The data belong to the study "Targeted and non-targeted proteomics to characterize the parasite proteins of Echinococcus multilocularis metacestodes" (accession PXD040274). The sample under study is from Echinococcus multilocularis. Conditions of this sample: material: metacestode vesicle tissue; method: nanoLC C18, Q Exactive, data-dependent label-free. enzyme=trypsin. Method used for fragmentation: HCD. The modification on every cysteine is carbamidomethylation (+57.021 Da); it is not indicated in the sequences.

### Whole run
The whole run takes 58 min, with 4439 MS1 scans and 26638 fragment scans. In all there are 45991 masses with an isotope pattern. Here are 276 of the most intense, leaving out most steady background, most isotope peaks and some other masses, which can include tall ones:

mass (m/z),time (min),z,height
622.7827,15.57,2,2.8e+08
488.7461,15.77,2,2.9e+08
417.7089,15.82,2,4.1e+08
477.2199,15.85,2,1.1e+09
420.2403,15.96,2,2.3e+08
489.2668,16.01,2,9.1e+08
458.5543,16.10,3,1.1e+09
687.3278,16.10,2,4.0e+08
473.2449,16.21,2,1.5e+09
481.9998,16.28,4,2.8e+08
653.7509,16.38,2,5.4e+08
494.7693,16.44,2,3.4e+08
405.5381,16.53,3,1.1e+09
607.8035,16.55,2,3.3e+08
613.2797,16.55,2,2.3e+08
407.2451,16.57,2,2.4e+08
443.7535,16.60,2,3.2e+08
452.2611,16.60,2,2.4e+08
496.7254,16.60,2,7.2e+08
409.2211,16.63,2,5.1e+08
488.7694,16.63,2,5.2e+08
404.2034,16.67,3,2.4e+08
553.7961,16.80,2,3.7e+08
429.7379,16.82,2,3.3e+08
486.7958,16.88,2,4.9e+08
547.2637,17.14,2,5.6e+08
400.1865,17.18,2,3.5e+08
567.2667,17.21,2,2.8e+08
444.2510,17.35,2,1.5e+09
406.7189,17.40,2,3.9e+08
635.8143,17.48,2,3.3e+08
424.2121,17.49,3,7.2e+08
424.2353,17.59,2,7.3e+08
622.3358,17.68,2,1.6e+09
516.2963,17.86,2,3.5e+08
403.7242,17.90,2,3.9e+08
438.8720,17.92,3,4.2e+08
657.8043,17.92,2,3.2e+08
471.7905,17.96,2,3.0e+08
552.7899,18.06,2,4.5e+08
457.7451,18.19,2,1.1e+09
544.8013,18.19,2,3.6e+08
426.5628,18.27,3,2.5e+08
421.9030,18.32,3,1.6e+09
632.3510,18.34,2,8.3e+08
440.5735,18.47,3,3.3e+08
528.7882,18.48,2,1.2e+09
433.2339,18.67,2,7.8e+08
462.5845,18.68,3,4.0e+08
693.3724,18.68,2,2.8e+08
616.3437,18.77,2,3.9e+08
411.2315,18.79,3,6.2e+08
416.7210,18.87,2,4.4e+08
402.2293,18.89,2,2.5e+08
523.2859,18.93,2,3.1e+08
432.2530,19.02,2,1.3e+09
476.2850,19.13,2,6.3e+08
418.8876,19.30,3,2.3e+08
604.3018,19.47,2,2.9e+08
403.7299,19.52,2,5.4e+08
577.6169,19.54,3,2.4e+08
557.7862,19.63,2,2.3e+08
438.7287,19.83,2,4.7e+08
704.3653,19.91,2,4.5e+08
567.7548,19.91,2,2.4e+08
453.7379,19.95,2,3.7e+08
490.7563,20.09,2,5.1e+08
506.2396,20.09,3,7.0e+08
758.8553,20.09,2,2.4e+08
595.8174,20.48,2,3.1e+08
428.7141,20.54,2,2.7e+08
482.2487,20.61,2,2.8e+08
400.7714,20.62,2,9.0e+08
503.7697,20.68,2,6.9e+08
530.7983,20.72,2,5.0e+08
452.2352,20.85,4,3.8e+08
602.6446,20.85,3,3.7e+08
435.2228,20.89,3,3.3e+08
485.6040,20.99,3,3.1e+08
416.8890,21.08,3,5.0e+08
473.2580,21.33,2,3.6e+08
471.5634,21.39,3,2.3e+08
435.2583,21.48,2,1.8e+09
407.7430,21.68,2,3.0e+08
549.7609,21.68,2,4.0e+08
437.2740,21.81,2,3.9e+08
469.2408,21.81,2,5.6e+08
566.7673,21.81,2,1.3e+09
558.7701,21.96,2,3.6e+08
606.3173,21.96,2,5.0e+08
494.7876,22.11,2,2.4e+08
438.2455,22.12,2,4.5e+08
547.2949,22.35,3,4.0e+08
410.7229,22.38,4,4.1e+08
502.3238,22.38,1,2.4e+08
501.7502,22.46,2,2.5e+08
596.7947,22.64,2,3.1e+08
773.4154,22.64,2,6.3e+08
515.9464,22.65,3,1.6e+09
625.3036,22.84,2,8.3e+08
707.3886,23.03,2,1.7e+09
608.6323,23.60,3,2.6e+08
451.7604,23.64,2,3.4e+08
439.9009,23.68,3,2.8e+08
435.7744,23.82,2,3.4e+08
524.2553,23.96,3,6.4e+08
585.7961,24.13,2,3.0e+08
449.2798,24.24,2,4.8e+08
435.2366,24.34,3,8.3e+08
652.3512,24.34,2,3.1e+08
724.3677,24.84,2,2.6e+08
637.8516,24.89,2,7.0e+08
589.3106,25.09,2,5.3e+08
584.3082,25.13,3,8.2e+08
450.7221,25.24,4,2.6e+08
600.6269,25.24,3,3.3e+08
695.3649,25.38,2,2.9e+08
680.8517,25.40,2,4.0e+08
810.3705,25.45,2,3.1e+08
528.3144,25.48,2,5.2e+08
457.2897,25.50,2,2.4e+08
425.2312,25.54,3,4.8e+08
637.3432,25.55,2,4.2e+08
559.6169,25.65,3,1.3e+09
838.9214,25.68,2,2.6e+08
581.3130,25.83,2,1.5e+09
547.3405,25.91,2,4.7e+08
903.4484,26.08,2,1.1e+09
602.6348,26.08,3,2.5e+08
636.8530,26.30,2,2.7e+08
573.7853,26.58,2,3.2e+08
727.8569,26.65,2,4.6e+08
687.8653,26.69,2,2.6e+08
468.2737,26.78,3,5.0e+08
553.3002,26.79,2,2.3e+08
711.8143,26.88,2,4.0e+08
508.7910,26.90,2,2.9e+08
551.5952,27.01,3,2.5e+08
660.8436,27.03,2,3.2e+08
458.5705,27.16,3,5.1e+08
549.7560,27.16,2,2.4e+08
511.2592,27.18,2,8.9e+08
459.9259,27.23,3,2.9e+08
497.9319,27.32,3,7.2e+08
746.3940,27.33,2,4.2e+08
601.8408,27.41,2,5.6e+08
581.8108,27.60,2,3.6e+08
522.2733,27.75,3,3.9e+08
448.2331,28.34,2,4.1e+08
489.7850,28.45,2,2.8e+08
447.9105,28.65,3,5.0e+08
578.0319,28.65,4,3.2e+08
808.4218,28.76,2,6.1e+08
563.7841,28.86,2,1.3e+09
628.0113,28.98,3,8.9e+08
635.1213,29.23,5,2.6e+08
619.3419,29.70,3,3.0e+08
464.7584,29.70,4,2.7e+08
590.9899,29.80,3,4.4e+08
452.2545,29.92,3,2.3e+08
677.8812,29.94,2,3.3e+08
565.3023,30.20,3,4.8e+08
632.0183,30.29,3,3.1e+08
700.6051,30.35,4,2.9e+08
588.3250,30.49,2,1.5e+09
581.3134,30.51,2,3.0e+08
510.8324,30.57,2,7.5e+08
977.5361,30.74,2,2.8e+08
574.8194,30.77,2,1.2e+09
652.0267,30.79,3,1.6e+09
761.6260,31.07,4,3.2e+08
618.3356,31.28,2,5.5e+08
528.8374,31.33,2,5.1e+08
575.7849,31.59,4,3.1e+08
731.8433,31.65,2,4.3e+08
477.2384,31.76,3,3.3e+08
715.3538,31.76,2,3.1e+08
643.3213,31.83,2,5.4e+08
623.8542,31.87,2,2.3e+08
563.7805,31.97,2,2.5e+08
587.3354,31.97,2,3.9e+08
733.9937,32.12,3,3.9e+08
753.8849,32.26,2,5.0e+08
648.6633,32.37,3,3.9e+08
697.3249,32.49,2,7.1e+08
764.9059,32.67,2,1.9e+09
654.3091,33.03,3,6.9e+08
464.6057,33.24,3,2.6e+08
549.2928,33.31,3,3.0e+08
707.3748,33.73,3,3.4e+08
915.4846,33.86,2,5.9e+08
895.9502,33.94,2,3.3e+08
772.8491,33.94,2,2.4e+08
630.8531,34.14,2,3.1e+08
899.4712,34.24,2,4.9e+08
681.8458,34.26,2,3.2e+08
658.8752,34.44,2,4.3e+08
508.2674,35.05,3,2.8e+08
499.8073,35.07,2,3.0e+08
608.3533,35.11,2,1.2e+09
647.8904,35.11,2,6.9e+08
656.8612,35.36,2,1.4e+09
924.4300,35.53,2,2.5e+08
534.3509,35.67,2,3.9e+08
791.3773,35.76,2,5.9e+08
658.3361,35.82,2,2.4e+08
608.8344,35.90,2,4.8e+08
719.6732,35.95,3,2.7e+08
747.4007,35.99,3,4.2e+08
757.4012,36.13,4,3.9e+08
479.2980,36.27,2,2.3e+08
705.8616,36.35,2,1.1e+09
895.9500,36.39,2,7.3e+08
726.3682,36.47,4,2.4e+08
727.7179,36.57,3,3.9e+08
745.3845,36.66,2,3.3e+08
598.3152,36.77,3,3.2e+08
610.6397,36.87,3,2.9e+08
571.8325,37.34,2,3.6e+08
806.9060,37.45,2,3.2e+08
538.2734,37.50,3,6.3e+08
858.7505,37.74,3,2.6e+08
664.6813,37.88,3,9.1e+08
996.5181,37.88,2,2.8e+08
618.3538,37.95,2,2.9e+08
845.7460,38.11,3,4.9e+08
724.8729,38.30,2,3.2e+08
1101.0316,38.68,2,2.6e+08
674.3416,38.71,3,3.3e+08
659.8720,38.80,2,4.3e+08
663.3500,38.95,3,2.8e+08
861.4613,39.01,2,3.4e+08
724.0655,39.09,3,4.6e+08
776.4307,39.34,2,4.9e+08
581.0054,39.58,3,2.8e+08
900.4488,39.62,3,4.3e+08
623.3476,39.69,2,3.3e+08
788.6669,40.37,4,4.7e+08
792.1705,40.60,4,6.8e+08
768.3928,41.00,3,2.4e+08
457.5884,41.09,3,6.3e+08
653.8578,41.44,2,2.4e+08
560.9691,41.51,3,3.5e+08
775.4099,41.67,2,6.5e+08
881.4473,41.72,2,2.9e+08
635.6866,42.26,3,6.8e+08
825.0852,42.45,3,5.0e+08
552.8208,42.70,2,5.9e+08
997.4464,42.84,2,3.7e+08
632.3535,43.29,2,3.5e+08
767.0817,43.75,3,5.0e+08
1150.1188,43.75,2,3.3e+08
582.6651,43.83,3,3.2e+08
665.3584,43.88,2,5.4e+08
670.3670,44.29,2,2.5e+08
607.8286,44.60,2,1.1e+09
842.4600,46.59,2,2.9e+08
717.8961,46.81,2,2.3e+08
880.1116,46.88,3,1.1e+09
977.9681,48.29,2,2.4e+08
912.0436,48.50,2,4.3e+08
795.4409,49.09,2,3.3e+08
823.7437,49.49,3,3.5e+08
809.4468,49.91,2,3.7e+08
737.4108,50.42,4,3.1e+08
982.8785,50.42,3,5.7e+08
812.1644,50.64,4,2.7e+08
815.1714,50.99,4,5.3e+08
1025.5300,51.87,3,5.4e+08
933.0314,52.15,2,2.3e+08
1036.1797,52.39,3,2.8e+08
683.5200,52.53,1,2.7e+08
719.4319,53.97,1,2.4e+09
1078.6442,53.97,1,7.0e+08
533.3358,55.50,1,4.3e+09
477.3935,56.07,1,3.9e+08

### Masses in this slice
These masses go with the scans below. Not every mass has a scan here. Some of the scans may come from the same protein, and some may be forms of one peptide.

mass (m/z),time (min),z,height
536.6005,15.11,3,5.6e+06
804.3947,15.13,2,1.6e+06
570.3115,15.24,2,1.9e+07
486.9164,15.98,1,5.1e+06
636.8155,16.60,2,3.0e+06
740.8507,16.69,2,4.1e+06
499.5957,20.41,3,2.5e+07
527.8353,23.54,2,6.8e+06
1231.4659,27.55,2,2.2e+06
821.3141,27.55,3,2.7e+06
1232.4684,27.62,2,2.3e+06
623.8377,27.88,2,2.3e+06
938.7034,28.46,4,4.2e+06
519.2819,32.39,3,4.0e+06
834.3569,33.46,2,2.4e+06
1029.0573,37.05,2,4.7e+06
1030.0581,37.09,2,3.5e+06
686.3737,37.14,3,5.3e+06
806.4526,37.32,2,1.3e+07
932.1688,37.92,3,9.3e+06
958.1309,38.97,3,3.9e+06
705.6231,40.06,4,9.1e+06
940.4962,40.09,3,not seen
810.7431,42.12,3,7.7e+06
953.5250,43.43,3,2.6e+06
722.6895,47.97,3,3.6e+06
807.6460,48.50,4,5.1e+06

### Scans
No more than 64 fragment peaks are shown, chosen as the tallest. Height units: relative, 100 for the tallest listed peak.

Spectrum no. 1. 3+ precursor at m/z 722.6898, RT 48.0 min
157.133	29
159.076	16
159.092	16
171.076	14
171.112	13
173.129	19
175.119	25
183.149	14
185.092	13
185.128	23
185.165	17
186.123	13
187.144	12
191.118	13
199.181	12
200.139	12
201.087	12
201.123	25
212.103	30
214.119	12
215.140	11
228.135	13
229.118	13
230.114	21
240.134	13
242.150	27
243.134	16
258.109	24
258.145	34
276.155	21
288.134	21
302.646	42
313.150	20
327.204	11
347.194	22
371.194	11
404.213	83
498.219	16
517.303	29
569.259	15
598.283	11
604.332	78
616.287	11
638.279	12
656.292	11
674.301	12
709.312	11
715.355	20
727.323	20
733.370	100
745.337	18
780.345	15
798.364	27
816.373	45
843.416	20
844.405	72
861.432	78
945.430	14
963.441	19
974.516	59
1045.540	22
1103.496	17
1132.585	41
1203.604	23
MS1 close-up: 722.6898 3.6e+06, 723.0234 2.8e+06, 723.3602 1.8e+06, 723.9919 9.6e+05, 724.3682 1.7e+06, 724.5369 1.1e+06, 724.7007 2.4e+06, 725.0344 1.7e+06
Peak assignments: {"y2 +EK": 276.155, "y3 +A": 347.194, "y4 +G": 404.213, "y5 +L": 517.303, "y6 +S": 604.332, "y7 +E": 733.370, "y8 +Q": 861.432, "y9 +L": 974.516, "y11 +SA": 1132.585, "b3 +AAS": 230.114, "b7": 616.287, "b8 +E": 745.337, "b9 +A": 816.373, "b10 +F": 963.441, "y2-H2O": 258.145, "y7-H2O": 715.355, "y8-H2O": 843.416, "y8-NH3": 844.405, "b3-H2O": 212.103, "b4-H2O": 313.150, "b7-H2O": 598.283, "b8-H2O": 727.323, "b9-H2O": 798.364, "b10-H2O": 945.430, "b12-H2O": 1103.496, "int AL-CO": 157.133, "int AS": 159.076, "int LG": 171.112, "int SL-CO": 173.129, "int AL": 185.128, "int EA": 201.087, "int SL": 201.123, "int LE-CO": 215.140, "int DL": 229.118, "int LQ": 242.150, "int LE": 243.134, "int QE": 258.109, "int LQE": 371.194}
Match: AASTGDLEAFASALQESLGAEK
Confidence in the match: 99%
Other contenders: none in contention
Source protein: Adhesion regulating molecule 1 (A0A068Y5M1)

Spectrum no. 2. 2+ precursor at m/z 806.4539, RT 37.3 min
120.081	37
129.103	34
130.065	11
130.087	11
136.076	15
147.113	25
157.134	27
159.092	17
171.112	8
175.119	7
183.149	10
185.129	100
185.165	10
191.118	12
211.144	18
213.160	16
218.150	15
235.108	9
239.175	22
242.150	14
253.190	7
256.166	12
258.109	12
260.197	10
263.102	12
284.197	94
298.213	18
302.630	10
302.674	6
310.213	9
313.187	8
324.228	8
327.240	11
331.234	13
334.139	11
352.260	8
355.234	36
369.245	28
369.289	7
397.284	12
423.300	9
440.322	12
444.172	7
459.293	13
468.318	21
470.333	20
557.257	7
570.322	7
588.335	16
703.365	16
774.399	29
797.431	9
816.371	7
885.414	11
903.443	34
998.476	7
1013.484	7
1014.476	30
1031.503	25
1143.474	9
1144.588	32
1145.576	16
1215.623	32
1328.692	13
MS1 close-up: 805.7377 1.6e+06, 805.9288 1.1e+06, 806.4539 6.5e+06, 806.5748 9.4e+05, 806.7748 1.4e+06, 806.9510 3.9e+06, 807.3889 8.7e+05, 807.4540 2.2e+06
Peak assignments: {"y1 +K": 147.113, "y2 +A": 218.150, "y3 +L": 331.234, "y4 +Q": 459.293, "y5 +E": 588.335, "y6 +D": 703.365, "y7 +A": 774.399, "y8 +E": 903.443, "y9 +Q": 1031.503, "y10 +L": 1144.588, "y11 +A": 1215.623, "b2 +LA": 185.129, "b3 +V": 284.197, "b4 +L": 397.284, "b5 +A": 468.318, "y1-H2O": 129.103, "y1-NH3": 130.087, "y5-H2O": 570.322, "y9-H2O": 1013.484, "y9-NH3": 1014.476, "a2": 157.134, "a4": 369.289, "a5": 440.322, "int AV": 171.112, "int VL-CO": 185.165, "int VL": 213.160, "int LQ": 242.150, "int QE": 258.109, "int LAL": 298.213, "int ALQ": 313.187, "int AVLA": 355.234, "int QEAD": 444.172}
Match: LAVLALQEADEQLAK
Confidence in the match: 99%
Other contenders: none in contention
Source protein: Signal recognition particle subunit SRP68 (EmuJ_000462800, A0A068XYV3)
Looks chimeric with: DFALTHMPDDPLIK, 2+, precursor 806.91. Ions: y2 260.197, b2 263.102, b3 334.139, y4 470.333, b7 816.371, b10 1143.474

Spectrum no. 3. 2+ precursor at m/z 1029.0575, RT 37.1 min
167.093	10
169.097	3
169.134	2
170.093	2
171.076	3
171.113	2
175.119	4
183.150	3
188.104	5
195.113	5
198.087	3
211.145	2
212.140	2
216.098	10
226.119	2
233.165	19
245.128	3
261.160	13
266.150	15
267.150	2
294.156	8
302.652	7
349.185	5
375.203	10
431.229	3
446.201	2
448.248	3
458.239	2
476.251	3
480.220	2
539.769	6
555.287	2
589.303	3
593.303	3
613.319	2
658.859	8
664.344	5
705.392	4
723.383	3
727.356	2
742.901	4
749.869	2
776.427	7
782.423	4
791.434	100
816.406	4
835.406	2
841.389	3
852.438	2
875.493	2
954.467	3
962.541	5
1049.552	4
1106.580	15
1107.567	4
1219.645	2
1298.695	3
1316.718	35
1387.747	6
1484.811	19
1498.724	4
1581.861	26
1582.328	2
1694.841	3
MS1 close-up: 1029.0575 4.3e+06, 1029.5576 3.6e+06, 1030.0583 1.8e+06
Peak assignments: {"y1 +R": 175.119, "y3 +SS": 349.185, "y4 +V": 448.248, "y7 +GSL": 705.392, "y8 +A": 776.427, "y9 +V": 875.493, "y10 +S": 962.541, "y11 +S": 1049.552, "y12 +G": 1106.580, "y14 +PI": 1316.718, "y14^2+": 658.859, "y15 +A": 1387.747, "y16 +P": 1484.811, "y16^2+": 742.901, "y17 +P": 1581.861, "y17^2+": 791.434, "b2 +FI": 261.160, "b3 +N": 375.203, "b4 +T": 476.251, "y2-NH3": 245.128, "y4-NH3": 431.229, "y14-H2O": 1298.695, "y17-H2O^2+": 782.423, "b4-H2O": 458.239, "b5-H2O": 555.287, "b7-H2O": 723.383, "a2": 233.165, "int PA": 169.097, "int IG": 171.113, "int PI-CO": 183.150, "int NT-CO": 188.104, "int PP": 195.113, "int NT-H2O": 198.087, "int PI": 211.145, "int NT": 216.098, "int PPA": 266.150}
Match: FINTPPAPIGSSVAGSLVSSR
Confidence in the match: 99%
Other contenders: none in contention
Source protein: Adhesion regulating molecule 1 (A0A068Y5M1)

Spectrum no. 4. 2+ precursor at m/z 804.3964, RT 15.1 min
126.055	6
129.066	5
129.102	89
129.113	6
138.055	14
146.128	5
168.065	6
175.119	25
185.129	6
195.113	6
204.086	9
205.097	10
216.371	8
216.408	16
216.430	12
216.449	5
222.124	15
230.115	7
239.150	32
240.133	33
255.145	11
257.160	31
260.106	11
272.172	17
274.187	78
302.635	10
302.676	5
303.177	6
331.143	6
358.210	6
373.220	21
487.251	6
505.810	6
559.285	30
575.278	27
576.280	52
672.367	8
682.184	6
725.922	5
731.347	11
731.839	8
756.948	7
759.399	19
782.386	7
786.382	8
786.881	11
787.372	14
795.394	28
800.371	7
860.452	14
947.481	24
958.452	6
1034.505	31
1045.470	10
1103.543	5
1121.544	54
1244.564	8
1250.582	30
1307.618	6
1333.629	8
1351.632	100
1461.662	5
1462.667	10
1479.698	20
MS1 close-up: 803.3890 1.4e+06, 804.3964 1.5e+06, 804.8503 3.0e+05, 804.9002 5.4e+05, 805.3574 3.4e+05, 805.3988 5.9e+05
Peak assignments: {"y1 +R": 175.119, "y2 +P": 272.172, "y3 +T": 373.220, "y5 +GE": 559.285, "y6 +I": 672.367, "y7 +S": 759.399, "y8 +T": 860.452, "y9 +S": 947.481, "y10 +S": 1034.505, "y11 +S": 1121.544, "y12 +E": 1250.582, "y13 +T": 1351.632, "y14 +Q": 1479.698, "b2 +KQ": 257.160, "b3 +T": 358.210, "b4 +E": 487.251, "y2-NH3": 255.145, "y11-H2O": 1103.543, "y13-H2O": 1333.629, "y14-NH3": 1462.667, "y14-H2O^2+": 731.347, "y14-NH3^2+": 731.839, "b2-H2O": 239.150, "b2-NH3": 240.133, "precursor-H2O^2+": 795.394, "int QT": 230.115, "imm R": 129.113}
Match: KQTESSSTSIGETPR
Confidence in the match: 99%
Other contenders: none in contention
Source protein: Adhesion regulating molecule 1 (A0A068Y5M1)

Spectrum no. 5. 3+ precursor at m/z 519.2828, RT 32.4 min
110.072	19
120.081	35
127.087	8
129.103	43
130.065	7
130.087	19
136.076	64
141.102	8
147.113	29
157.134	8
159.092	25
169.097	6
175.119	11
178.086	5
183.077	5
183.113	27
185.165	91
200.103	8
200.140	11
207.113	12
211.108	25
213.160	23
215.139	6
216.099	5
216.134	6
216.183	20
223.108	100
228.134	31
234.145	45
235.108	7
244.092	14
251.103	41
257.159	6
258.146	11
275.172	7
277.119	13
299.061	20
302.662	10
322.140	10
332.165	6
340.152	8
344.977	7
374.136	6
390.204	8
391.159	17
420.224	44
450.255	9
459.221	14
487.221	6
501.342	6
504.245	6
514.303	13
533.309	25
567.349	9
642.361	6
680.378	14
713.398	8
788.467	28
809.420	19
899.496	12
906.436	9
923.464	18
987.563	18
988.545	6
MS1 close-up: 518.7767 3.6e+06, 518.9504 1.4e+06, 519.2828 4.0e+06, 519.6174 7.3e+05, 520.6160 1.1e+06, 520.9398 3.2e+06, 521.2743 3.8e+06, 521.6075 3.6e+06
Peak assignments: nothing assigned
Match: unassigned

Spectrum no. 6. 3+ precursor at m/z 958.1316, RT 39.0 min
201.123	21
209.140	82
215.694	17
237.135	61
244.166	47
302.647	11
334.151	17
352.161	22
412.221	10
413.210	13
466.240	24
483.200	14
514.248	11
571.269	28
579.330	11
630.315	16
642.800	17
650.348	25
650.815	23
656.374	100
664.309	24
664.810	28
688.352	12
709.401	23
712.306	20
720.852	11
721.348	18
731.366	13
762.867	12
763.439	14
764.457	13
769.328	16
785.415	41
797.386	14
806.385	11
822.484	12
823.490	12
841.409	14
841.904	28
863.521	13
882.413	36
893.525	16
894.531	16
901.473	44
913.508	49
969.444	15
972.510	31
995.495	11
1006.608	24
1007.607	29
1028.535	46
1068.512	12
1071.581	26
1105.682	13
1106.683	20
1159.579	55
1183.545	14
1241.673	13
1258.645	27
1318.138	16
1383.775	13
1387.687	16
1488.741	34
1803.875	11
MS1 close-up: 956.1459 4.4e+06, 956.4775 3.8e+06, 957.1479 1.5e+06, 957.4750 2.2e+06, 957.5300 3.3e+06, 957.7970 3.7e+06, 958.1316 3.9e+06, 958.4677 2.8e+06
Peak assignments: {"y6": 656.374, "y7 +E": 785.415, "y8 +K": 913.508, "y9 +D": 1028.535, "y10 +M": 1159.579, "y11 +V": 1258.645, "y12 +E": 1387.687, "y13 +T": 1488.741, "y16 +DTV": 1803.875, "y18^2+ +SV": 995.495, "y24^2+": 1318.138, "b2 +HV": 237.135, "b3 +D": 352.161, "b4 +M": 483.200, "b6 +TQ": 712.306, "b7 +G": 769.328, "b8 +L": 882.413, "b9 +S": 969.444, "b10 +V": 1068.512, "b11 +D": 1183.545, "b12^2+ +T": 642.800, "b3-H2O": 334.151, "a2": 209.140, "int LS": 201.123}
Match: HVDMTQGLSVDTVTEVMDKEPALAER isolated at M+1
Confidence in the match: 99%
Other contenders: none in contention
Source protein: Adhesion regulating molecule 1 (A0A068Y5M1)

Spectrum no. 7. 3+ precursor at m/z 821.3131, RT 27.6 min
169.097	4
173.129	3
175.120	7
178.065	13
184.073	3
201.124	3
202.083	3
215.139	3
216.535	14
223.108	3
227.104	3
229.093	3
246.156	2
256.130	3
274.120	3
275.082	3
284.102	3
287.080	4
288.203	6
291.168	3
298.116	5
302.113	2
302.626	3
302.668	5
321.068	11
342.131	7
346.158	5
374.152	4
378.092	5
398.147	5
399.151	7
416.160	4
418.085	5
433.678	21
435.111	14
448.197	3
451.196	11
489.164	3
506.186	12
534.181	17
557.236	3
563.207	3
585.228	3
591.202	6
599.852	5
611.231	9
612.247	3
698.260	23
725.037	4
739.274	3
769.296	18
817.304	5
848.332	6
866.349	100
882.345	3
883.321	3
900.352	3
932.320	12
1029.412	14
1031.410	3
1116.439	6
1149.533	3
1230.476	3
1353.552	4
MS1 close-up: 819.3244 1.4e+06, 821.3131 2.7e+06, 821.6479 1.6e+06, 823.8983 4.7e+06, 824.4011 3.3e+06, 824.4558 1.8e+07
Peak assignments: {"y3 +GSK": 291.168, "y4 +C": 451.196, "y5 +C": 611.231, "y6 +S": 698.260, "y7 +A": 769.296, "y8 +P": 866.349, "y8^2+": 433.678, "y9 +Y": 1029.412, "y10 +S": 1116.439, "y11 +N": 1230.476, "b2 +CC": 321.068, "b3 +G": 378.092, "b4 +G": 435.111, "b5 +V": 534.181, "b6 +G": 591.202, "b8 +PE": 817.304, "b9 +D": 932.320, "y8-H2O": 848.332, "a5": 506.186, "a6": 563.207, "int PA": 169.097, "int NS-H2O": 184.073, "int NS": 202.083, "int PE": 227.104, "int NN": 229.093, "int PAS": 256.130, "int DW-CO": 274.120, "int CGG": 275.082, "int DW": 302.113, "int PED": 342.131, "int CGGV": 374.152, "int GPED": 399.151, "int PASC": 416.160}
Match: CCGGVGPEDWNNSYPASCCGSK
Confidence in the match: 99%
Other contenders: none in contention
Source protein: Tetraspanin (EmuJ_001077200, U6I058)

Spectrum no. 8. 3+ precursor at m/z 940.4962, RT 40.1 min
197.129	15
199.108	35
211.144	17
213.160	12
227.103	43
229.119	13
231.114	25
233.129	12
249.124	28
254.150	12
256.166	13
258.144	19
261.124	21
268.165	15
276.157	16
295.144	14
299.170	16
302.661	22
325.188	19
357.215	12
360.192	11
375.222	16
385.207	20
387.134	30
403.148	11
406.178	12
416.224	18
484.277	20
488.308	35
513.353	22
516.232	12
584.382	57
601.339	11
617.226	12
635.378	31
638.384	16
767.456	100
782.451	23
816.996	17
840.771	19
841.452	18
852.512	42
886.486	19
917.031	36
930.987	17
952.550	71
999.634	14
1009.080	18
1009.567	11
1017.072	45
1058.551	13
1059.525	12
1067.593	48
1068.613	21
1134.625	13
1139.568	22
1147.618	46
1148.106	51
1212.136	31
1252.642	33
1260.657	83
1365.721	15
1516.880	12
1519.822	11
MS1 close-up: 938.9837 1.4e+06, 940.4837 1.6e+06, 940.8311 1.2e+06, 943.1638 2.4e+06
Peak assignments: {"y8": 999.634, "y13^2+": 767.456, "y14^2+ +V": 816.996, "y15^2+ +A": 852.512, "y16^2+ +E": 917.031, "y17^2+ +A": 952.550, "y18^2+ +E": 1017.072, "y19^2+ +T": 1067.593, "y20^2+ +C": 1147.618, "y21^2+ +E": 1212.136, "y22^2+ +P": 1260.657, "y22^3+": 840.771, "b3 +ANL": 299.170, "y13-NH3": 1516.880, "y24-NH3^2+": 1365.721, "int VPG": 254.150, "int AVP": 268.165, "int NLP": 325.188, "int PEC": 387.134, "int PECTE": 617.226}
Match: ANLPECTEAEAVPGHSRPFLLQLLR isolated at M+1
Confidence in the match: 90%
Other contenders: none in contention
Source protein: Signal recognition particle subunit SRP68 (EmuJ_000462800, A0A068XYV3)

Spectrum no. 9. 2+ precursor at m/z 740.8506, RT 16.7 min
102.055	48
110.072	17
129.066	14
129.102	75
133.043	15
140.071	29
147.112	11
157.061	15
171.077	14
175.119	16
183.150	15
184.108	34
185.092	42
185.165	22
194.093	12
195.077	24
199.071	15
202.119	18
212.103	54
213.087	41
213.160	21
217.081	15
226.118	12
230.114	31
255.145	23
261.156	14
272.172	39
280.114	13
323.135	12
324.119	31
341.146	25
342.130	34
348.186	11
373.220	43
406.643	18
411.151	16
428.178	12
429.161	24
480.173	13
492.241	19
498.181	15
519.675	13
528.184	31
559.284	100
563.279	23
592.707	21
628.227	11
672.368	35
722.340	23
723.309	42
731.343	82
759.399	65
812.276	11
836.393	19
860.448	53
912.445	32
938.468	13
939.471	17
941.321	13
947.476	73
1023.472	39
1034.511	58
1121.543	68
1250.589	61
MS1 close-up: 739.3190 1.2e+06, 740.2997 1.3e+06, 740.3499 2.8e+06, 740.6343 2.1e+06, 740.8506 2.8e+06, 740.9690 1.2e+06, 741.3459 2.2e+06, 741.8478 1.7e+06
Peak assignments: {"y1 +R": 175.119, "y2 +P": 272.172, "y3 +T": 373.220, "y5 +GE": 559.284, "y6 +I": 672.368, "y7 +S": 759.399, "y8 +T": 860.448, "y9 +S": 947.476, "y10 +S": 1034.511, "y11 +S": 1121.543, "y12 +E": 1250.589, "b2 +QT": 230.114, "y2-NH3": 255.145, "b2-H2O": 212.103, "b2-NH3": 213.087, "b3-H2O": 341.146, "b3-NH3": 342.130, "b4-H2O": 428.178, "b4-NH3": 429.161, "a2": 202.119, "precursor-H2O^2+": 731.343, "int ES-H2O": 199.071, "int ES": 217.081, "imm E": 102.055}
Match: QTESSSTSIGETPR isolated at M+1
Confidence in the match: 99%
Other contenders: none in contention
Source protein: Adhesion regulating molecule 1 (A0A068Y5M1)

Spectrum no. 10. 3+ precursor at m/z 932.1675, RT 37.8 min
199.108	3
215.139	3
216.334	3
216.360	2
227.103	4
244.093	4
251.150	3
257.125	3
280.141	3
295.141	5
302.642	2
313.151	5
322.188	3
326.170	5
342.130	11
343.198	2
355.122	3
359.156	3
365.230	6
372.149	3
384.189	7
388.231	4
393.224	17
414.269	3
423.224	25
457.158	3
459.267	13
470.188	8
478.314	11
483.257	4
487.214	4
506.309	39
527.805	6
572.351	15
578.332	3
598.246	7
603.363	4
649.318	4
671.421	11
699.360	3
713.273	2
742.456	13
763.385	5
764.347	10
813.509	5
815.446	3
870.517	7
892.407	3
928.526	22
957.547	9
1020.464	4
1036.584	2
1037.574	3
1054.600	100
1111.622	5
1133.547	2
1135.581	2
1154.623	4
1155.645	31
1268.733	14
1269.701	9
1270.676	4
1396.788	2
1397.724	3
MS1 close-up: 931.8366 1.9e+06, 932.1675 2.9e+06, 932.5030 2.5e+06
Peak assignments: {"y3 +NVR": 388.231, "y4 +A": 459.267, "y5 +I": 572.351, "y6 +V": 671.421, "y7 +A": 742.456, "y8 +Q": 870.517, "y9 +S": 957.547, "y10 +P": 1054.600, "y10^2+": 527.805, "y11 +T": 1155.645, "y11^2+": 578.332, "y12 +L": 1268.733, "y13 +Q": 1396.788, "b4": 393.224, "b5 +L": 506.309, "b6 +P": 603.363, "b9 +PID": 928.526, "b11 +PE": 1154.623, "b13^2+ +DQ": 699.360, "b14^2+ +Q": 763.385, "y10-H2O": 1036.584, "y10-NH3": 1037.574, "a4": 365.230, "a5": 478.314, "int TP": 199.108, "int LT": 215.139, "int PE": 227.103, "int DQ": 244.093, "int HL": 251.150, "int QQ": 257.125, "int AAH": 280.141, "int PSQ-H2O": 295.141, "int PSQ": 313.151, "int AHL": 322.188, "int PID": 326.170, "int DPE": 342.130, "int QLT": 343.198, "int DQQ": 372.149, "int PSQA": 384.189, "int PPID": 423.224, "int DPED": 457.158, "int PEDQ": 470.188, "int PSQAV": 483.257, "int PEDQQ": 598.246, "int PPIDPE": 649.318}
Match: LAAHLPPIDPEDQQLTPSQAVIANVR isolated at M+1
Confidence in the match: 99%
Other contenders: none in contention
Source protein: Adhesion regulating molecule 1 (A0A068Y5M1)

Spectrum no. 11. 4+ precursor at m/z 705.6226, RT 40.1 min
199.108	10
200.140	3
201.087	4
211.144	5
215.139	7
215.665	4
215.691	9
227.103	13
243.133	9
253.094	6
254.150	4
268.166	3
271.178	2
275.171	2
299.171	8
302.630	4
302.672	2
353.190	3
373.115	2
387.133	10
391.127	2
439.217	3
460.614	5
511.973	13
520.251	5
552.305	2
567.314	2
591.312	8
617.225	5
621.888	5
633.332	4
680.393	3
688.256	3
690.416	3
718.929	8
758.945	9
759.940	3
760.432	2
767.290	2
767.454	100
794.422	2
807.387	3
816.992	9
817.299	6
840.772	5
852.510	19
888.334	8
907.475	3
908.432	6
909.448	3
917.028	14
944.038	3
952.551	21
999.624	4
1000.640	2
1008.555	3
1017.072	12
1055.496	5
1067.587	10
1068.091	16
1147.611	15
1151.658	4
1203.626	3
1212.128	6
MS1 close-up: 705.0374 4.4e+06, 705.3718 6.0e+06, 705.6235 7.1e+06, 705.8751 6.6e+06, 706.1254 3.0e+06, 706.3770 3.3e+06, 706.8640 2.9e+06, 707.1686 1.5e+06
Peak assignments: {"y8": 999.624, "y10^2+ +SR": 621.888, "y11^2+ +H": 690.416, "y11^3+": 460.614, "y12^2+ +G": 718.929, "y13^2+ +P": 767.454, "y13^3+": 511.973, "y14^2+ +V": 816.992, "y15^2+ +A": 852.510, "y16^2+ +E": 917.028, "y17^2+ +A": 952.551, "y18^2+ +E": 1017.072, "y19^2+ +T": 1067.587, "y20^2+ +C": 1147.611, "y21^2+ +E": 1212.128, "y22^3+ +P": 840.772, "b3 +ANL": 299.171, "y13-NH3^2+": 758.945, "y17-NH3^2+": 944.038, "y18-NH3^2+": 1008.555, "y21-NH3^2+": 1203.626, "a3": 271.178, "int PE-CO": 199.108, "int EA": 201.087, "int LP": 211.144, "int PE": 227.103, "int VPG": 254.150, "int AVP": 268.166, "int ECT-H2O": 373.115, "int PEC": 387.133, "int ECT": 391.127, "int PECTE": 617.225, "int PECTEA": 688.256, "y19^2+ M+1": 1068.091}
Match: ANLPECTEAEAVPGHSRPFLLQLLR isolated at M+1
Confidence in the match: 99%
Other contenders: none in contention
Source protein: Signal recognition particle subunit SRP68 (EmuJ_000462800, A0A068XYV3)

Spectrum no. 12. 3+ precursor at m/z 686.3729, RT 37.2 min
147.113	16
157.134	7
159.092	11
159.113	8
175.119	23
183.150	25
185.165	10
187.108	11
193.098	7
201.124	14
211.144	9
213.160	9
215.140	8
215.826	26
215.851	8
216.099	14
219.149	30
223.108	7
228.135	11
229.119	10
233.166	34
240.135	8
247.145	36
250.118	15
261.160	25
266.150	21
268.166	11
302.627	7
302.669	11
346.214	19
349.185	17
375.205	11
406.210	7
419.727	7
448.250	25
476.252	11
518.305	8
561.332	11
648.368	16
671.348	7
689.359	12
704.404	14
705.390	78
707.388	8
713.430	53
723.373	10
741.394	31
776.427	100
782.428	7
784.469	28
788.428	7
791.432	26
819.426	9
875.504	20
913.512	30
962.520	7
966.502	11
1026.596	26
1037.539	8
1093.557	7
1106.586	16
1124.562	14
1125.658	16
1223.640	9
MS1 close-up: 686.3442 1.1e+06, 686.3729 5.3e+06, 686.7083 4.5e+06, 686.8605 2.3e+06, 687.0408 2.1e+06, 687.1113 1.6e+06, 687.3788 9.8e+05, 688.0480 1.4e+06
Same neutral mass as scan 3, at another charge and at about the same time. Shared peaks include that scan's y3, y4, y7, y8, y9, y10, y12 and y17^2+.
Peak assignments: {"y1 +R": 175.119, "y3 +SS": 349.185, "y4 +V": 448.250, "y5 +L": 561.332, "y6 +S": 648.368, "y7 +G": 705.390, "y8 +A": 776.427, "y9 +V": 875.504, "y10 +S": 962.520, "y12 +GS": 1106.586, "y17^2+": 791.432, "b2 +FI": 261.160, "b3 +N": 375.205, "b4 +T": 476.252, "b7 +PPA": 741.394, "y17-H2O^2+": 782.428, "b7-H2O": 723.373, "a2": 233.166, "int SV-CO": 159.113, "int PI-CO": 183.150, "int LV-CO": 185.165, "int SV": 187.108, "int SL": 201.124, "int PI": 211.144, "int LV": 213.160, "int NT": 216.099, "int IN": 228.135, "int PPA": 266.150, "int PIG": 268.166}
Match: FINTPPAPIGSSVAGSLVSSR
Confidence in the match: 99%
Other contenders: none in contention
Source protein: Adhesion regulating molecule 1 (A0A068Y5M1)

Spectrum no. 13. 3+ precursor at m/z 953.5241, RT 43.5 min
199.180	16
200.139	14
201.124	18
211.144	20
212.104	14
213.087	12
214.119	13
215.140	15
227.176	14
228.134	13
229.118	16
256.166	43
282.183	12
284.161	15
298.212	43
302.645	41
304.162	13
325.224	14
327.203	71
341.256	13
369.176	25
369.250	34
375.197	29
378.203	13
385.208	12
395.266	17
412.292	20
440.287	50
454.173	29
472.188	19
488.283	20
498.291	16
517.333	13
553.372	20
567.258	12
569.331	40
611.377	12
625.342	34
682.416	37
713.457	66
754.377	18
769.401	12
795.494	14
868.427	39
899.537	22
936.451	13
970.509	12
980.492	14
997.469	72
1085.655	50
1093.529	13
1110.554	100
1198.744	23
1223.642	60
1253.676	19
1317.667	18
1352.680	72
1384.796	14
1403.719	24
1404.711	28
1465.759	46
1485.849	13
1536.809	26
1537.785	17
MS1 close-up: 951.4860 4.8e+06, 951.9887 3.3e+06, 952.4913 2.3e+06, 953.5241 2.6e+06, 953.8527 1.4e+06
Peak assignments: {"y4": 517.333, "y6 +PV": 713.457, "y10": 1085.655, "y11 +L": 1198.744, "y12 +W": 1384.796, "y13 +T": 1485.849, "b4-NH3": 472.188}
Match: QMQTLQAGSVTEVTWLGTTIPVKLEK
Confidence in the match: 60%
Other contenders: something else (40%)
Source protein: Signal recognition particle subunit SRP68 (EmuJ_000462800, A0A068XYV3), if the peptide is right

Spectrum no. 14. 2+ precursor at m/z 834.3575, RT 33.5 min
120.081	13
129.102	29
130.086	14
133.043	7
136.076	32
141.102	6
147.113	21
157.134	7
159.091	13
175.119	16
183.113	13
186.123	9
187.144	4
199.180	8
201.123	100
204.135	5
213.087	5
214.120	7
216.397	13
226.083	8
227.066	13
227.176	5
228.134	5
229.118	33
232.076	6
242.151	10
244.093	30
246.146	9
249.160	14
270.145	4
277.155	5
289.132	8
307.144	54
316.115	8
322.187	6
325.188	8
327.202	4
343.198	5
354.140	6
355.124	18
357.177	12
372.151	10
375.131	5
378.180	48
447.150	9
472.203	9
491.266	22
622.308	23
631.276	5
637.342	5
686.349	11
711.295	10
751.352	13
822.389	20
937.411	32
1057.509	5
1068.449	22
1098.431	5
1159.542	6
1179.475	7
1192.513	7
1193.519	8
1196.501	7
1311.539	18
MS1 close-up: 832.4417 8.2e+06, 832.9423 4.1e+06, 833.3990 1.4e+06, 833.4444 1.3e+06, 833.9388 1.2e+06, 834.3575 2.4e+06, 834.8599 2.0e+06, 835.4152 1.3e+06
Peak assignments: {"y1 +K": 147.113, "y2 +C": 307.144, "y3 +A": 378.180, "y4 +L": 491.266, "y5 +M": 622.308, "y6 +E": 751.352, "y7 +A": 822.389, "y8 +D": 937.411, "y9 +M": 1068.449, "y10 +Q": 1196.501, "y11 +D": 1311.539, "b2 +DL": 229.118, "b3 +Q": 357.177, "b4 +D": 472.203, "y1-H2O": 129.102, "y1-NH3": 130.086, "y2-H2O": 289.132, "y10-NH3": 1179.475, "y12-H2O^2+": 711.295, "a2": 201.123, "int AC": 232.076, "int LQ": 242.151, "int QD": 244.093, "int DAE": 316.115, "int QDQ": 372.151, "int DQM": 375.131, "imm C(cam)": 133.043}
Match: DLQDQMDAEMLACK
Confidence in the match: 99%
Other contenders: none in contention
Source protein: Signal recognition particle subunit SRP68 (EmuJ_000462800, A0A068XYV3)

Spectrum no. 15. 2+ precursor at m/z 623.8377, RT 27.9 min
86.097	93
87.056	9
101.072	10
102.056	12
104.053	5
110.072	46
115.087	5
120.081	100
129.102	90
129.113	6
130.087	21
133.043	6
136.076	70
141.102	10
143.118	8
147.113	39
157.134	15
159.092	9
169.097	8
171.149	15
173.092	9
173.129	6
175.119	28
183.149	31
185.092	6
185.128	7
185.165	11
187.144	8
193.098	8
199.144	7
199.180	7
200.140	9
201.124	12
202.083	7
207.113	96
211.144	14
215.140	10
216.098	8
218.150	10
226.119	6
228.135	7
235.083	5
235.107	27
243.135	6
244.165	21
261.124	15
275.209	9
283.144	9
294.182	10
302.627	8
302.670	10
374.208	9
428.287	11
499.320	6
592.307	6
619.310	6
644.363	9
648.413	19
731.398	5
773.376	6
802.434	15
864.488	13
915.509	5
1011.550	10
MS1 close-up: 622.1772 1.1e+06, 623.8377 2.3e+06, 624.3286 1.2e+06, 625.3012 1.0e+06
Peak assignments: {"y1 +K": 147.113, "y6": 644.363, "y7 +S": 731.398, "y8 +A": 802.434, "y9 +L": 915.509, "b2 +AY": 235.107, "y1-H2O": 129.102, "y1-NH3": 130.087, "a2": 207.113, "int YPL": 374.208, "imm L/I": 86.097, "imm E": 102.056, "imm Y": 136.076}
Match: AYPLASPELTGK
Confidence in the match: 99%
Other contenders: none in contention
Source protein: NHP2 non histone chromosome protein 2 1 (hmg2, Q9GP37)

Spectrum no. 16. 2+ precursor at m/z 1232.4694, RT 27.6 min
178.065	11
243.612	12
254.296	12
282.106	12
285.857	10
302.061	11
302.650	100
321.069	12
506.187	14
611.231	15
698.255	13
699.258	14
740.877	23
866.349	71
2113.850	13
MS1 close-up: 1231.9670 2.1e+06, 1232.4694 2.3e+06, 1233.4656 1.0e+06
Peak assignments: {"y5": 611.231, "y6 +S": 698.255, "y8 +PA": 866.349, "b2 +CC": 321.069, "y6 M+1": 699.258}
Match: CCGGVGPEDWNNSYPASCCGSK isolated at M+2
Confidence in the match: 60%
Other contenders: something else (40%)
Source protein: Tetraspanin (EmuJ_001077200, U6I058), if the peptide is right

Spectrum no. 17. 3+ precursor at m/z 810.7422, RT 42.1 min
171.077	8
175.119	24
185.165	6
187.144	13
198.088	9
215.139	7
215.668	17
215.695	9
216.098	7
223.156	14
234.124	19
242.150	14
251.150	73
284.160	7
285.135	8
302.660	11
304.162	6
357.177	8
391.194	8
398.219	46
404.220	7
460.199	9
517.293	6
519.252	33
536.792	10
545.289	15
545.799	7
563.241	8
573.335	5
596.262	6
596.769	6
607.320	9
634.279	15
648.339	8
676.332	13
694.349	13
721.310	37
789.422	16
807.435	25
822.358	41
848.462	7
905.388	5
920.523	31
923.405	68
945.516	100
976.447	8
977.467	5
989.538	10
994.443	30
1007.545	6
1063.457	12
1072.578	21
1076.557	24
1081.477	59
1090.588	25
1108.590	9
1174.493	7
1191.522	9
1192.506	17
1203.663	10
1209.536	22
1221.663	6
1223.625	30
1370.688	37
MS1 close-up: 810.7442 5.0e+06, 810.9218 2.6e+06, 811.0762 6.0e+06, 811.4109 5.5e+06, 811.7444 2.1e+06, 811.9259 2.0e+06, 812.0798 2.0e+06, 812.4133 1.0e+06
Peak assignments: {"y1 +R": 175.119, "y2 +E": 304.162, "y3 +S": 391.194, "y4 +Q": 519.252, "y5 +D": 634.279, "y6 +S": 721.310, "y7 +T": 822.358, "y8 +T": 923.405, "y9 +A": 994.443, "y10 +S": 1081.477, "y11 +Q": 1209.536, "b2 +LQ": 242.150, "b3 +D": 357.177, "b5 +LH": 607.320, "b6 +S": 694.349, "b7 +I": 807.435, "b7^2+": 404.220, "b8 +L": 920.523, "b9 +S": 1007.545, "b10 +T": 1108.590, "y8-H2O": 905.388, "y10-H2O": 1063.457, "y11-H2O": 1191.522, "y11-NH3": 1192.506, "y11-H2O^2+": 596.262, "b7-H2O": 789.422, "b9-H2O": 989.538, "b10-H2O": 1090.588, "b10-H2O^2+": 545.799, "b11-H2O": 1203.663, "int TI-CO": 187.144, "int QS-H2O": 198.088, "int TI": 215.139, "int QS": 216.098, "int LH-CO": 223.156, "int LH": 251.150, "y11-H2O^2+ M+1": 596.769}
Match: LQDLHSILSTIQSATTSDQSER
Confidence in the match: 99%
Other contenders: none in contention
Source protein: Adhesion regulating molecule 1 (A0A068Y5M1)

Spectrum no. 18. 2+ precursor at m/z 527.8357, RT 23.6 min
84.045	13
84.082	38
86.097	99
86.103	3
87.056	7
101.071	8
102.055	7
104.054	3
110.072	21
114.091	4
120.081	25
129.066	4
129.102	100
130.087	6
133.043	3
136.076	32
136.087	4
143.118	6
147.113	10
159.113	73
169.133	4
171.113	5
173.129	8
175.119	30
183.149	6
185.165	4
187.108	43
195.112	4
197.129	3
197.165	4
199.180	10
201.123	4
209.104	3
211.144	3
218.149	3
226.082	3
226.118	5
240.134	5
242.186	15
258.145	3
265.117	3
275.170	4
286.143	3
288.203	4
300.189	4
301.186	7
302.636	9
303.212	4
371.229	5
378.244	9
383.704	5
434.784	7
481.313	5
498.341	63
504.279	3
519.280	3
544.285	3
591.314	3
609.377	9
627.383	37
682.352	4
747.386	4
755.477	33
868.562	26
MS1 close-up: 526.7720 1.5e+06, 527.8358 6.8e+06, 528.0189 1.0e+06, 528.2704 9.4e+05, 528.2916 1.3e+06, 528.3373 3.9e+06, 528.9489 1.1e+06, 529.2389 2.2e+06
Peak assignments: {"y1 +R": 175.119, "y2 +I": 288.203, "y4 +PL": 498.341, "y5 +E": 627.383, "y6 +K": 755.477, "y6^2+": 378.244, "y7 +L": 868.562, "y7^2+": 434.784, "b2 +SV": 187.108, "b3 +L": 300.189, "y4-NH3": 481.313, "y5-H2O": 609.377, "a2": 159.113, "int PL-CO": 183.149, "int PL": 211.144, "int KE-H2O": 240.134, "int LK": 242.186, "int KE": 258.145, "int LKE": 371.229, "imm E-H2O": 84.045, "imm K-NH3": 84.082, "imm L/I": 86.097, "imm E": 102.055}
Match: SVLKEPLIR
Confidence in the match: 99%
Other contenders: none in contention
Source protein: Signal recognition particle subunit SRP68 (EmuJ_000462800, A0A068XYV3)

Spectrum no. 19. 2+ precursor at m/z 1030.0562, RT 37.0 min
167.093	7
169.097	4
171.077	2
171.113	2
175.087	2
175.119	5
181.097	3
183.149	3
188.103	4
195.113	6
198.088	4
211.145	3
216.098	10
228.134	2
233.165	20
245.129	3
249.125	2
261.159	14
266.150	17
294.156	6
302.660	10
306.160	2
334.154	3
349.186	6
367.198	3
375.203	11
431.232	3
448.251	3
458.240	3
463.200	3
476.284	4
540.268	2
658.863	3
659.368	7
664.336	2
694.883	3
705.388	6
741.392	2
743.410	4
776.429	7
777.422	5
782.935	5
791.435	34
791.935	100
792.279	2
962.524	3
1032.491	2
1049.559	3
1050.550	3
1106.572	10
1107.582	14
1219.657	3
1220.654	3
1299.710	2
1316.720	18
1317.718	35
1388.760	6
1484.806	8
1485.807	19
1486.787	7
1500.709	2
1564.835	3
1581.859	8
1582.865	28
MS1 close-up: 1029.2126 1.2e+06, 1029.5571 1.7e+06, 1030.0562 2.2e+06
Peak assignments: {"y1 +R": 175.119, "y3 +SS": 349.186, "y4 +V": 448.251, "y7 +GSL": 705.388, "y8 +A": 776.429, "y10 +SV": 962.524, "y11 +S": 1049.559, "y12 +G": 1106.572, "y13 +I": 1219.657, "y14 +P": 1316.720, "y14^2+": 658.863, "y16 +PA": 1484.806, "y17 +P": 1581.859, "y17^2+": 791.435, "b2 +FI": 261.159, "b3 +N": 375.203, "b7": 741.392, "y17-NH3": 1564.835, "b4-H2O": 458.240, "a2": 233.165, "int AGS-H2O": 198.088, "int AGS": 216.098, "int VAG": 228.134, "int PPA": 266.150, "int TPPA": 367.198, "int PPAPI": 476.284, "y14^2+ M+1": 659.368, "y17^2+ M+1": 791.935, "y12 M+1": 1107.582, "y13 M+1": 1220.654, "y14 M+1": 1317.718, "y16 M+1": 1485.807, "y17 M+1": 1582.865}
Match: FINTPPAPIGSSVAGSLVSSR isolated at M+2
Confidence in the match: 99%
Other contenders: none in contention
Source protein: Adhesion regulating molecule 1 (A0A068Y5M1)

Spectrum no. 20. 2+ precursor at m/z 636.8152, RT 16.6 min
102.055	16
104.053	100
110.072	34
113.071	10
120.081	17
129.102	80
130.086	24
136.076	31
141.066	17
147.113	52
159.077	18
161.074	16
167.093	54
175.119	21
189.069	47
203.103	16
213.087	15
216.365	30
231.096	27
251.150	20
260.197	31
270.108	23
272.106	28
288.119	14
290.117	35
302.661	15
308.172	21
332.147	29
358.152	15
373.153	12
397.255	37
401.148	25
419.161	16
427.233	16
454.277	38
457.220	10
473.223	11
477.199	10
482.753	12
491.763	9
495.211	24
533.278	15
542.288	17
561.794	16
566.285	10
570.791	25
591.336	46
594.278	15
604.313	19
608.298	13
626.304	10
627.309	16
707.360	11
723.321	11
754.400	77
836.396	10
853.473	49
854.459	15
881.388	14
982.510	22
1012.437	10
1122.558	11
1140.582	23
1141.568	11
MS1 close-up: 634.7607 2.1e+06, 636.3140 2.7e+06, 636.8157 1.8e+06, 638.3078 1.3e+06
Peak assignments: nothing assigned
Match: unidentified

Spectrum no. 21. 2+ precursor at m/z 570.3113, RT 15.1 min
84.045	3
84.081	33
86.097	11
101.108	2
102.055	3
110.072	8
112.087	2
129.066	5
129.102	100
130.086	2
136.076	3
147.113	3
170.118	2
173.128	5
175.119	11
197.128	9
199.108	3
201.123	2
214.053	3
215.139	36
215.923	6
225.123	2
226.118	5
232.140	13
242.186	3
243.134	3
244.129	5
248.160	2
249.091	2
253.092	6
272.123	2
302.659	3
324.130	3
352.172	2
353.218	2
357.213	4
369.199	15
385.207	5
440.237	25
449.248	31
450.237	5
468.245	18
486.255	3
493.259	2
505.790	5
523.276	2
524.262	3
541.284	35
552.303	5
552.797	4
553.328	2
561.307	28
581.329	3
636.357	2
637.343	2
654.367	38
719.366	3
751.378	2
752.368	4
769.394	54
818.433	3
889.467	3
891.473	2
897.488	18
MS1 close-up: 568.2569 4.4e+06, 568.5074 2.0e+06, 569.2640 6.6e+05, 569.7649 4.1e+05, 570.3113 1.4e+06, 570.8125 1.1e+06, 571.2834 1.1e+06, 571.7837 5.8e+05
Peak assignments: {"y1 +R": 175.119, "y2 +G": 232.140, "y3 +H": 369.199, "y4 +A": 440.237, "y5 +T": 541.284, "y6 +L": 654.367, "y7 +D": 769.394, "y8 +K": 897.488, "y8^2+": 449.248, "y9^2+ +I": 505.790, "b2 +EI": 243.134, "b4 +KD": 486.255, "y3-NH3": 352.172, "y5-H2O": 523.276, "y5-NH3": 524.262, "y6-H2O": 636.357, "y6-NH3": 637.343, "y7-H2O": 751.378, "y7-NH3": 752.368, "b2-H2O": 225.123, "b3-H2O": 353.218, "b4-H2O": 468.245, "b5-H2O": 581.329, "a1": 102.055, "a2": 215.139, "precursor-H2O^2+": 561.307, "int IK": 242.186, "int KD": 244.129, "int IKD": 357.213, "imm E-H2O": 84.045, "imm K-NH3": 84.081, "imm L/I": 86.097, "imm K": 101.108, "imm H": 110.072, "imm R-NH3": 112.087}
Match: EIKDLTAHGR
Confidence in the match: 99%
Other contenders: none in contention
Source protein: Tetraspanin (EmuJ_001077200, U6I058)

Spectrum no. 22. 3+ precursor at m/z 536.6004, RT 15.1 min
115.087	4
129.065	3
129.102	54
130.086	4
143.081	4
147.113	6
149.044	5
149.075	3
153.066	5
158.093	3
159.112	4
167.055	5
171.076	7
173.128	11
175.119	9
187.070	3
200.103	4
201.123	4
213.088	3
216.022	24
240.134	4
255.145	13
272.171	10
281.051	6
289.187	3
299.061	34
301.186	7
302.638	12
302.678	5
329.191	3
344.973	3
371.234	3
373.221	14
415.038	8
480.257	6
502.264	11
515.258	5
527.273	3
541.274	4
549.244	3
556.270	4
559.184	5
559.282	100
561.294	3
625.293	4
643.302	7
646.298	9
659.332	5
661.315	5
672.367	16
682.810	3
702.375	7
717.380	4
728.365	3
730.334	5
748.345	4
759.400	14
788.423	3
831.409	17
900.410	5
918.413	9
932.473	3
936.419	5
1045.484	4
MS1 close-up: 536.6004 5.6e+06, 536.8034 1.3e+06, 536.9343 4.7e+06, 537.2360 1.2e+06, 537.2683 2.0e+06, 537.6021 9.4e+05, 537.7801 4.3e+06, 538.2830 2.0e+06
Same neutral mass as scan 4, in a different charge state and at about the same time. The peaks in common include scan 4's y1, y2, y3, y5, y6 and y7.
Peak assignments: {"y1 +R": 175.119, "y2 +P": 272.171, "y3 +T": 373.221, "y4 +E": 502.264, "y5 +G": 559.282, "y6 +I": 672.367, "y7 +S": 759.400, "b6": 661.315, "b7 +S": 748.345, "b9 +TS": 936.419, "y1-NH3": 158.093, "y2-NH3": 255.145, "y5-H2O": 541.274, "b2-NH3": 240.134, "b5-H2O": 556.270, "b6-H2O": 643.302, "b7-H2O": 730.334, "b9-H2O": 918.413, "int SI-CO": 173.128, "int GE": 187.070, "int SI": 201.123}
Match: KQTESSSTSIGETPR
Confidence in the match: 99%
Other contenders: none in contention
Source protein: Adhesion regulating molecule 1 (A0A068Y5M1)

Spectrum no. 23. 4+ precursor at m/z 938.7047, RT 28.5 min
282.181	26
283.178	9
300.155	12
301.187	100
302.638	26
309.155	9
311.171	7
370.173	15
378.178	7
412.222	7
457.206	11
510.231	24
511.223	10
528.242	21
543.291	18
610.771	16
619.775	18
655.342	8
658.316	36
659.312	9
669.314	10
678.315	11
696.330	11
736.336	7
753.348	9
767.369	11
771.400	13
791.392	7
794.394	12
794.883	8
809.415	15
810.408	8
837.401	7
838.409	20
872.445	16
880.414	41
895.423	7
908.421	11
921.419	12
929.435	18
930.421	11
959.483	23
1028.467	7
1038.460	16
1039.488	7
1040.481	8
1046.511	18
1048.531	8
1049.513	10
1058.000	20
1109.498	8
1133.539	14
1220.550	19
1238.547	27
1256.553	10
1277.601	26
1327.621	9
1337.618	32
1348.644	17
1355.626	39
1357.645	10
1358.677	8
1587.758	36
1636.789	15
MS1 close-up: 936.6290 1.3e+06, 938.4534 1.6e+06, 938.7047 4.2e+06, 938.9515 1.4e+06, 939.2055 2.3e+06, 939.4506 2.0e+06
Peak assignments: {"y3 +PGK": 301.187, "y5 +NQ": 543.291, "y6 +D": 658.316, "y7 +I": 771.400, "y8 +T": 872.445, "y9 +S": 959.483, "y10 +S": 1046.511, "y11 +S": 1133.539, "y13 +GS": 1277.601, "y14 +A": 1348.644, "y17 +PAA": 1587.758, "y17^2+": 794.394, "y23^2+": 1058.000, "b3 +VEA": 300.155, "b7": 736.336, "b8 +T": 837.401, "b9 +A": 908.421, "b13": 1256.553, "b14 +V": 1355.626, "b14^2+": 678.315, "b17 +PAI": 1636.789, "y3-H2O": 283.178, "y4-NH3": 412.222, "y20-H2O^2+": 921.419, "b13-H2O": 1238.547, "b13-H2O^2+": 619.775, "b14-H2O": 1337.618, "b14-H2O^2+": 669.314, "b16-H2O^2+": 753.348, "int PAI": 282.181, "int APAA": 311.171, "int PASN": 370.173, "int PASNS": 457.206, "int PASNSA": 528.242, "b8 M+1": 838.409}
Match: VEAPAMHTASSSSVPAIPASNSAPAAAGSSSSTIDNQPGK isolated at M+1
Confidence in the match: 90%
Other contenders: none in contention
Source protein: Adhesion regulating molecule 1 (A0A068Y5M1)

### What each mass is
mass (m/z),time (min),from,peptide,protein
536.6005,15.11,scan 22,KQTESSSTSIGETPR,Adhesion regulating molecule 1 (A0A068Y5M1)
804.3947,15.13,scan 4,KQTESSSTSIGETPR,Adhesion regulating molecule 1 (A0A068Y5M1)
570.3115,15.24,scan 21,EIKDLTAHGR,Tetraspanin (U6I058)
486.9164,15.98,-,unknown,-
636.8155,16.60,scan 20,unknown,-
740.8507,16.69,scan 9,QTESSSTSIGETPR isolated at M+1,Adhesion regulating molecule 1 (A0A068Y5M1)
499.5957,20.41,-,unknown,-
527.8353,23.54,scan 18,SVLKEPLIR,Signal recognition particle subunit SRP68 (A0A068XYV3)
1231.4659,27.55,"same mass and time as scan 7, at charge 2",CCGGVGPEDWNNSYPASCCGSK,Tetraspanin (U6I058)
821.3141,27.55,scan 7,CCGGVGPEDWNNSYPASCCGSK,Tetraspanin (U6I058)
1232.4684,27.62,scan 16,CCGGVGPEDWNNSYPASCCGSK isolated at M+2 (uncertain),"Tetraspanin (U6I058), if the peptide is right"
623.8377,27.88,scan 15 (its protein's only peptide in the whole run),AYPLASPELTGK,hmg2 (rests on one peptide)
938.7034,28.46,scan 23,VEAPAMHTASSSSVPAIPASNSAPAAAGSSSSTIDNQPGK isolated at M+1,Adhesion regulating molecule 1 (A0A068Y5M1)
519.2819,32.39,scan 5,unknown,-
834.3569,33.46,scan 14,DLQDQMDAEMLACK,Signal recognition particle subunit SRP68 (A0A068XYV3)
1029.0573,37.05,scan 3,FINTPPAPIGSSVAGSLVSSR,Adhesion regulating molecule 1 (A0A068Y5M1)
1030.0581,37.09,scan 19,FINTPPAPIGSSVAGSLVSSR isolated at M+2,Adhesion regulating molecule 1 (A0A068Y5M1)
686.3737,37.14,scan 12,FINTPPAPIGSSVAGSLVSSR,Adhesion regulating molecule 1 (A0A068Y5M1)
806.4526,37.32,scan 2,LAVLALQEADEQLAK,Signal recognition particle subunit SRP68 (A0A068XYV3)
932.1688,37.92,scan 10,LAAHLPPIDPEDQQLTPSQAVIANVR isolated at M+1,Adhesion regulating molecule 1 (A0A068Y5M1)
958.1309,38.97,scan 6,HVDMTQGLSVDTVTEVMDKEPALAER isolated at M+1,Adhesion regulating molecule 1 (A0A068Y5M1)
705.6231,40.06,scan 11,ANLPECTEAEAVPGHSRPFLLQLLR isolated at M+1,Signal recognition particle subunit SRP68 (A0A068XYV3)
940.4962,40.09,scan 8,ANLPECTEAEAVPGHSRPFLLQLLR isolated at M+1,Signal recognition particle subunit SRP68 (A0A068XYV3)
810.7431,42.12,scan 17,LQDLHSILSTIQSATTSDQSER,Adhesion regulating molecule 1 (A0A068Y5M1)
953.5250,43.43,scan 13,QMQTLQAGSVTEVTWLGTTIPVKLEK (uncertain),"Signal recognition particle subunit SRP68 (A0A068XYV3), if the peptide is right"
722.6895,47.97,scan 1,AASTGDLEAFASALQESLGAEK,Adhesion regulating molecule 1 (A0A068Y5M1)
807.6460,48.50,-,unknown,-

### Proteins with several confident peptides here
- Scans 1, 3, 4, 6, 9, 10, 12, 17, 19, 22 and 23: 8 peptides of Adhesion regulating molecule 1 (A0A068Y5M1). These scans cover residues 124-144, 203-242, 245-318 and 354-390 of its 412 residues.
- Scans 2, 8, 11, 14 and 18: 4 peptides of Signal recognition particle subunit SRP68 (EmuJ_000462800, A0A068XYV3). These scans cover residues 269-283, 478-516 and 545-553 of its 657 residues. Scan 13 may belong here too.
- Scans 7 and 21: 2 peptides of Tetraspanin (EmuJ_001077200, U6I058). These scans cover residues 119-128 and 147-168 of its 226 residues. Scan 16 may belong here too.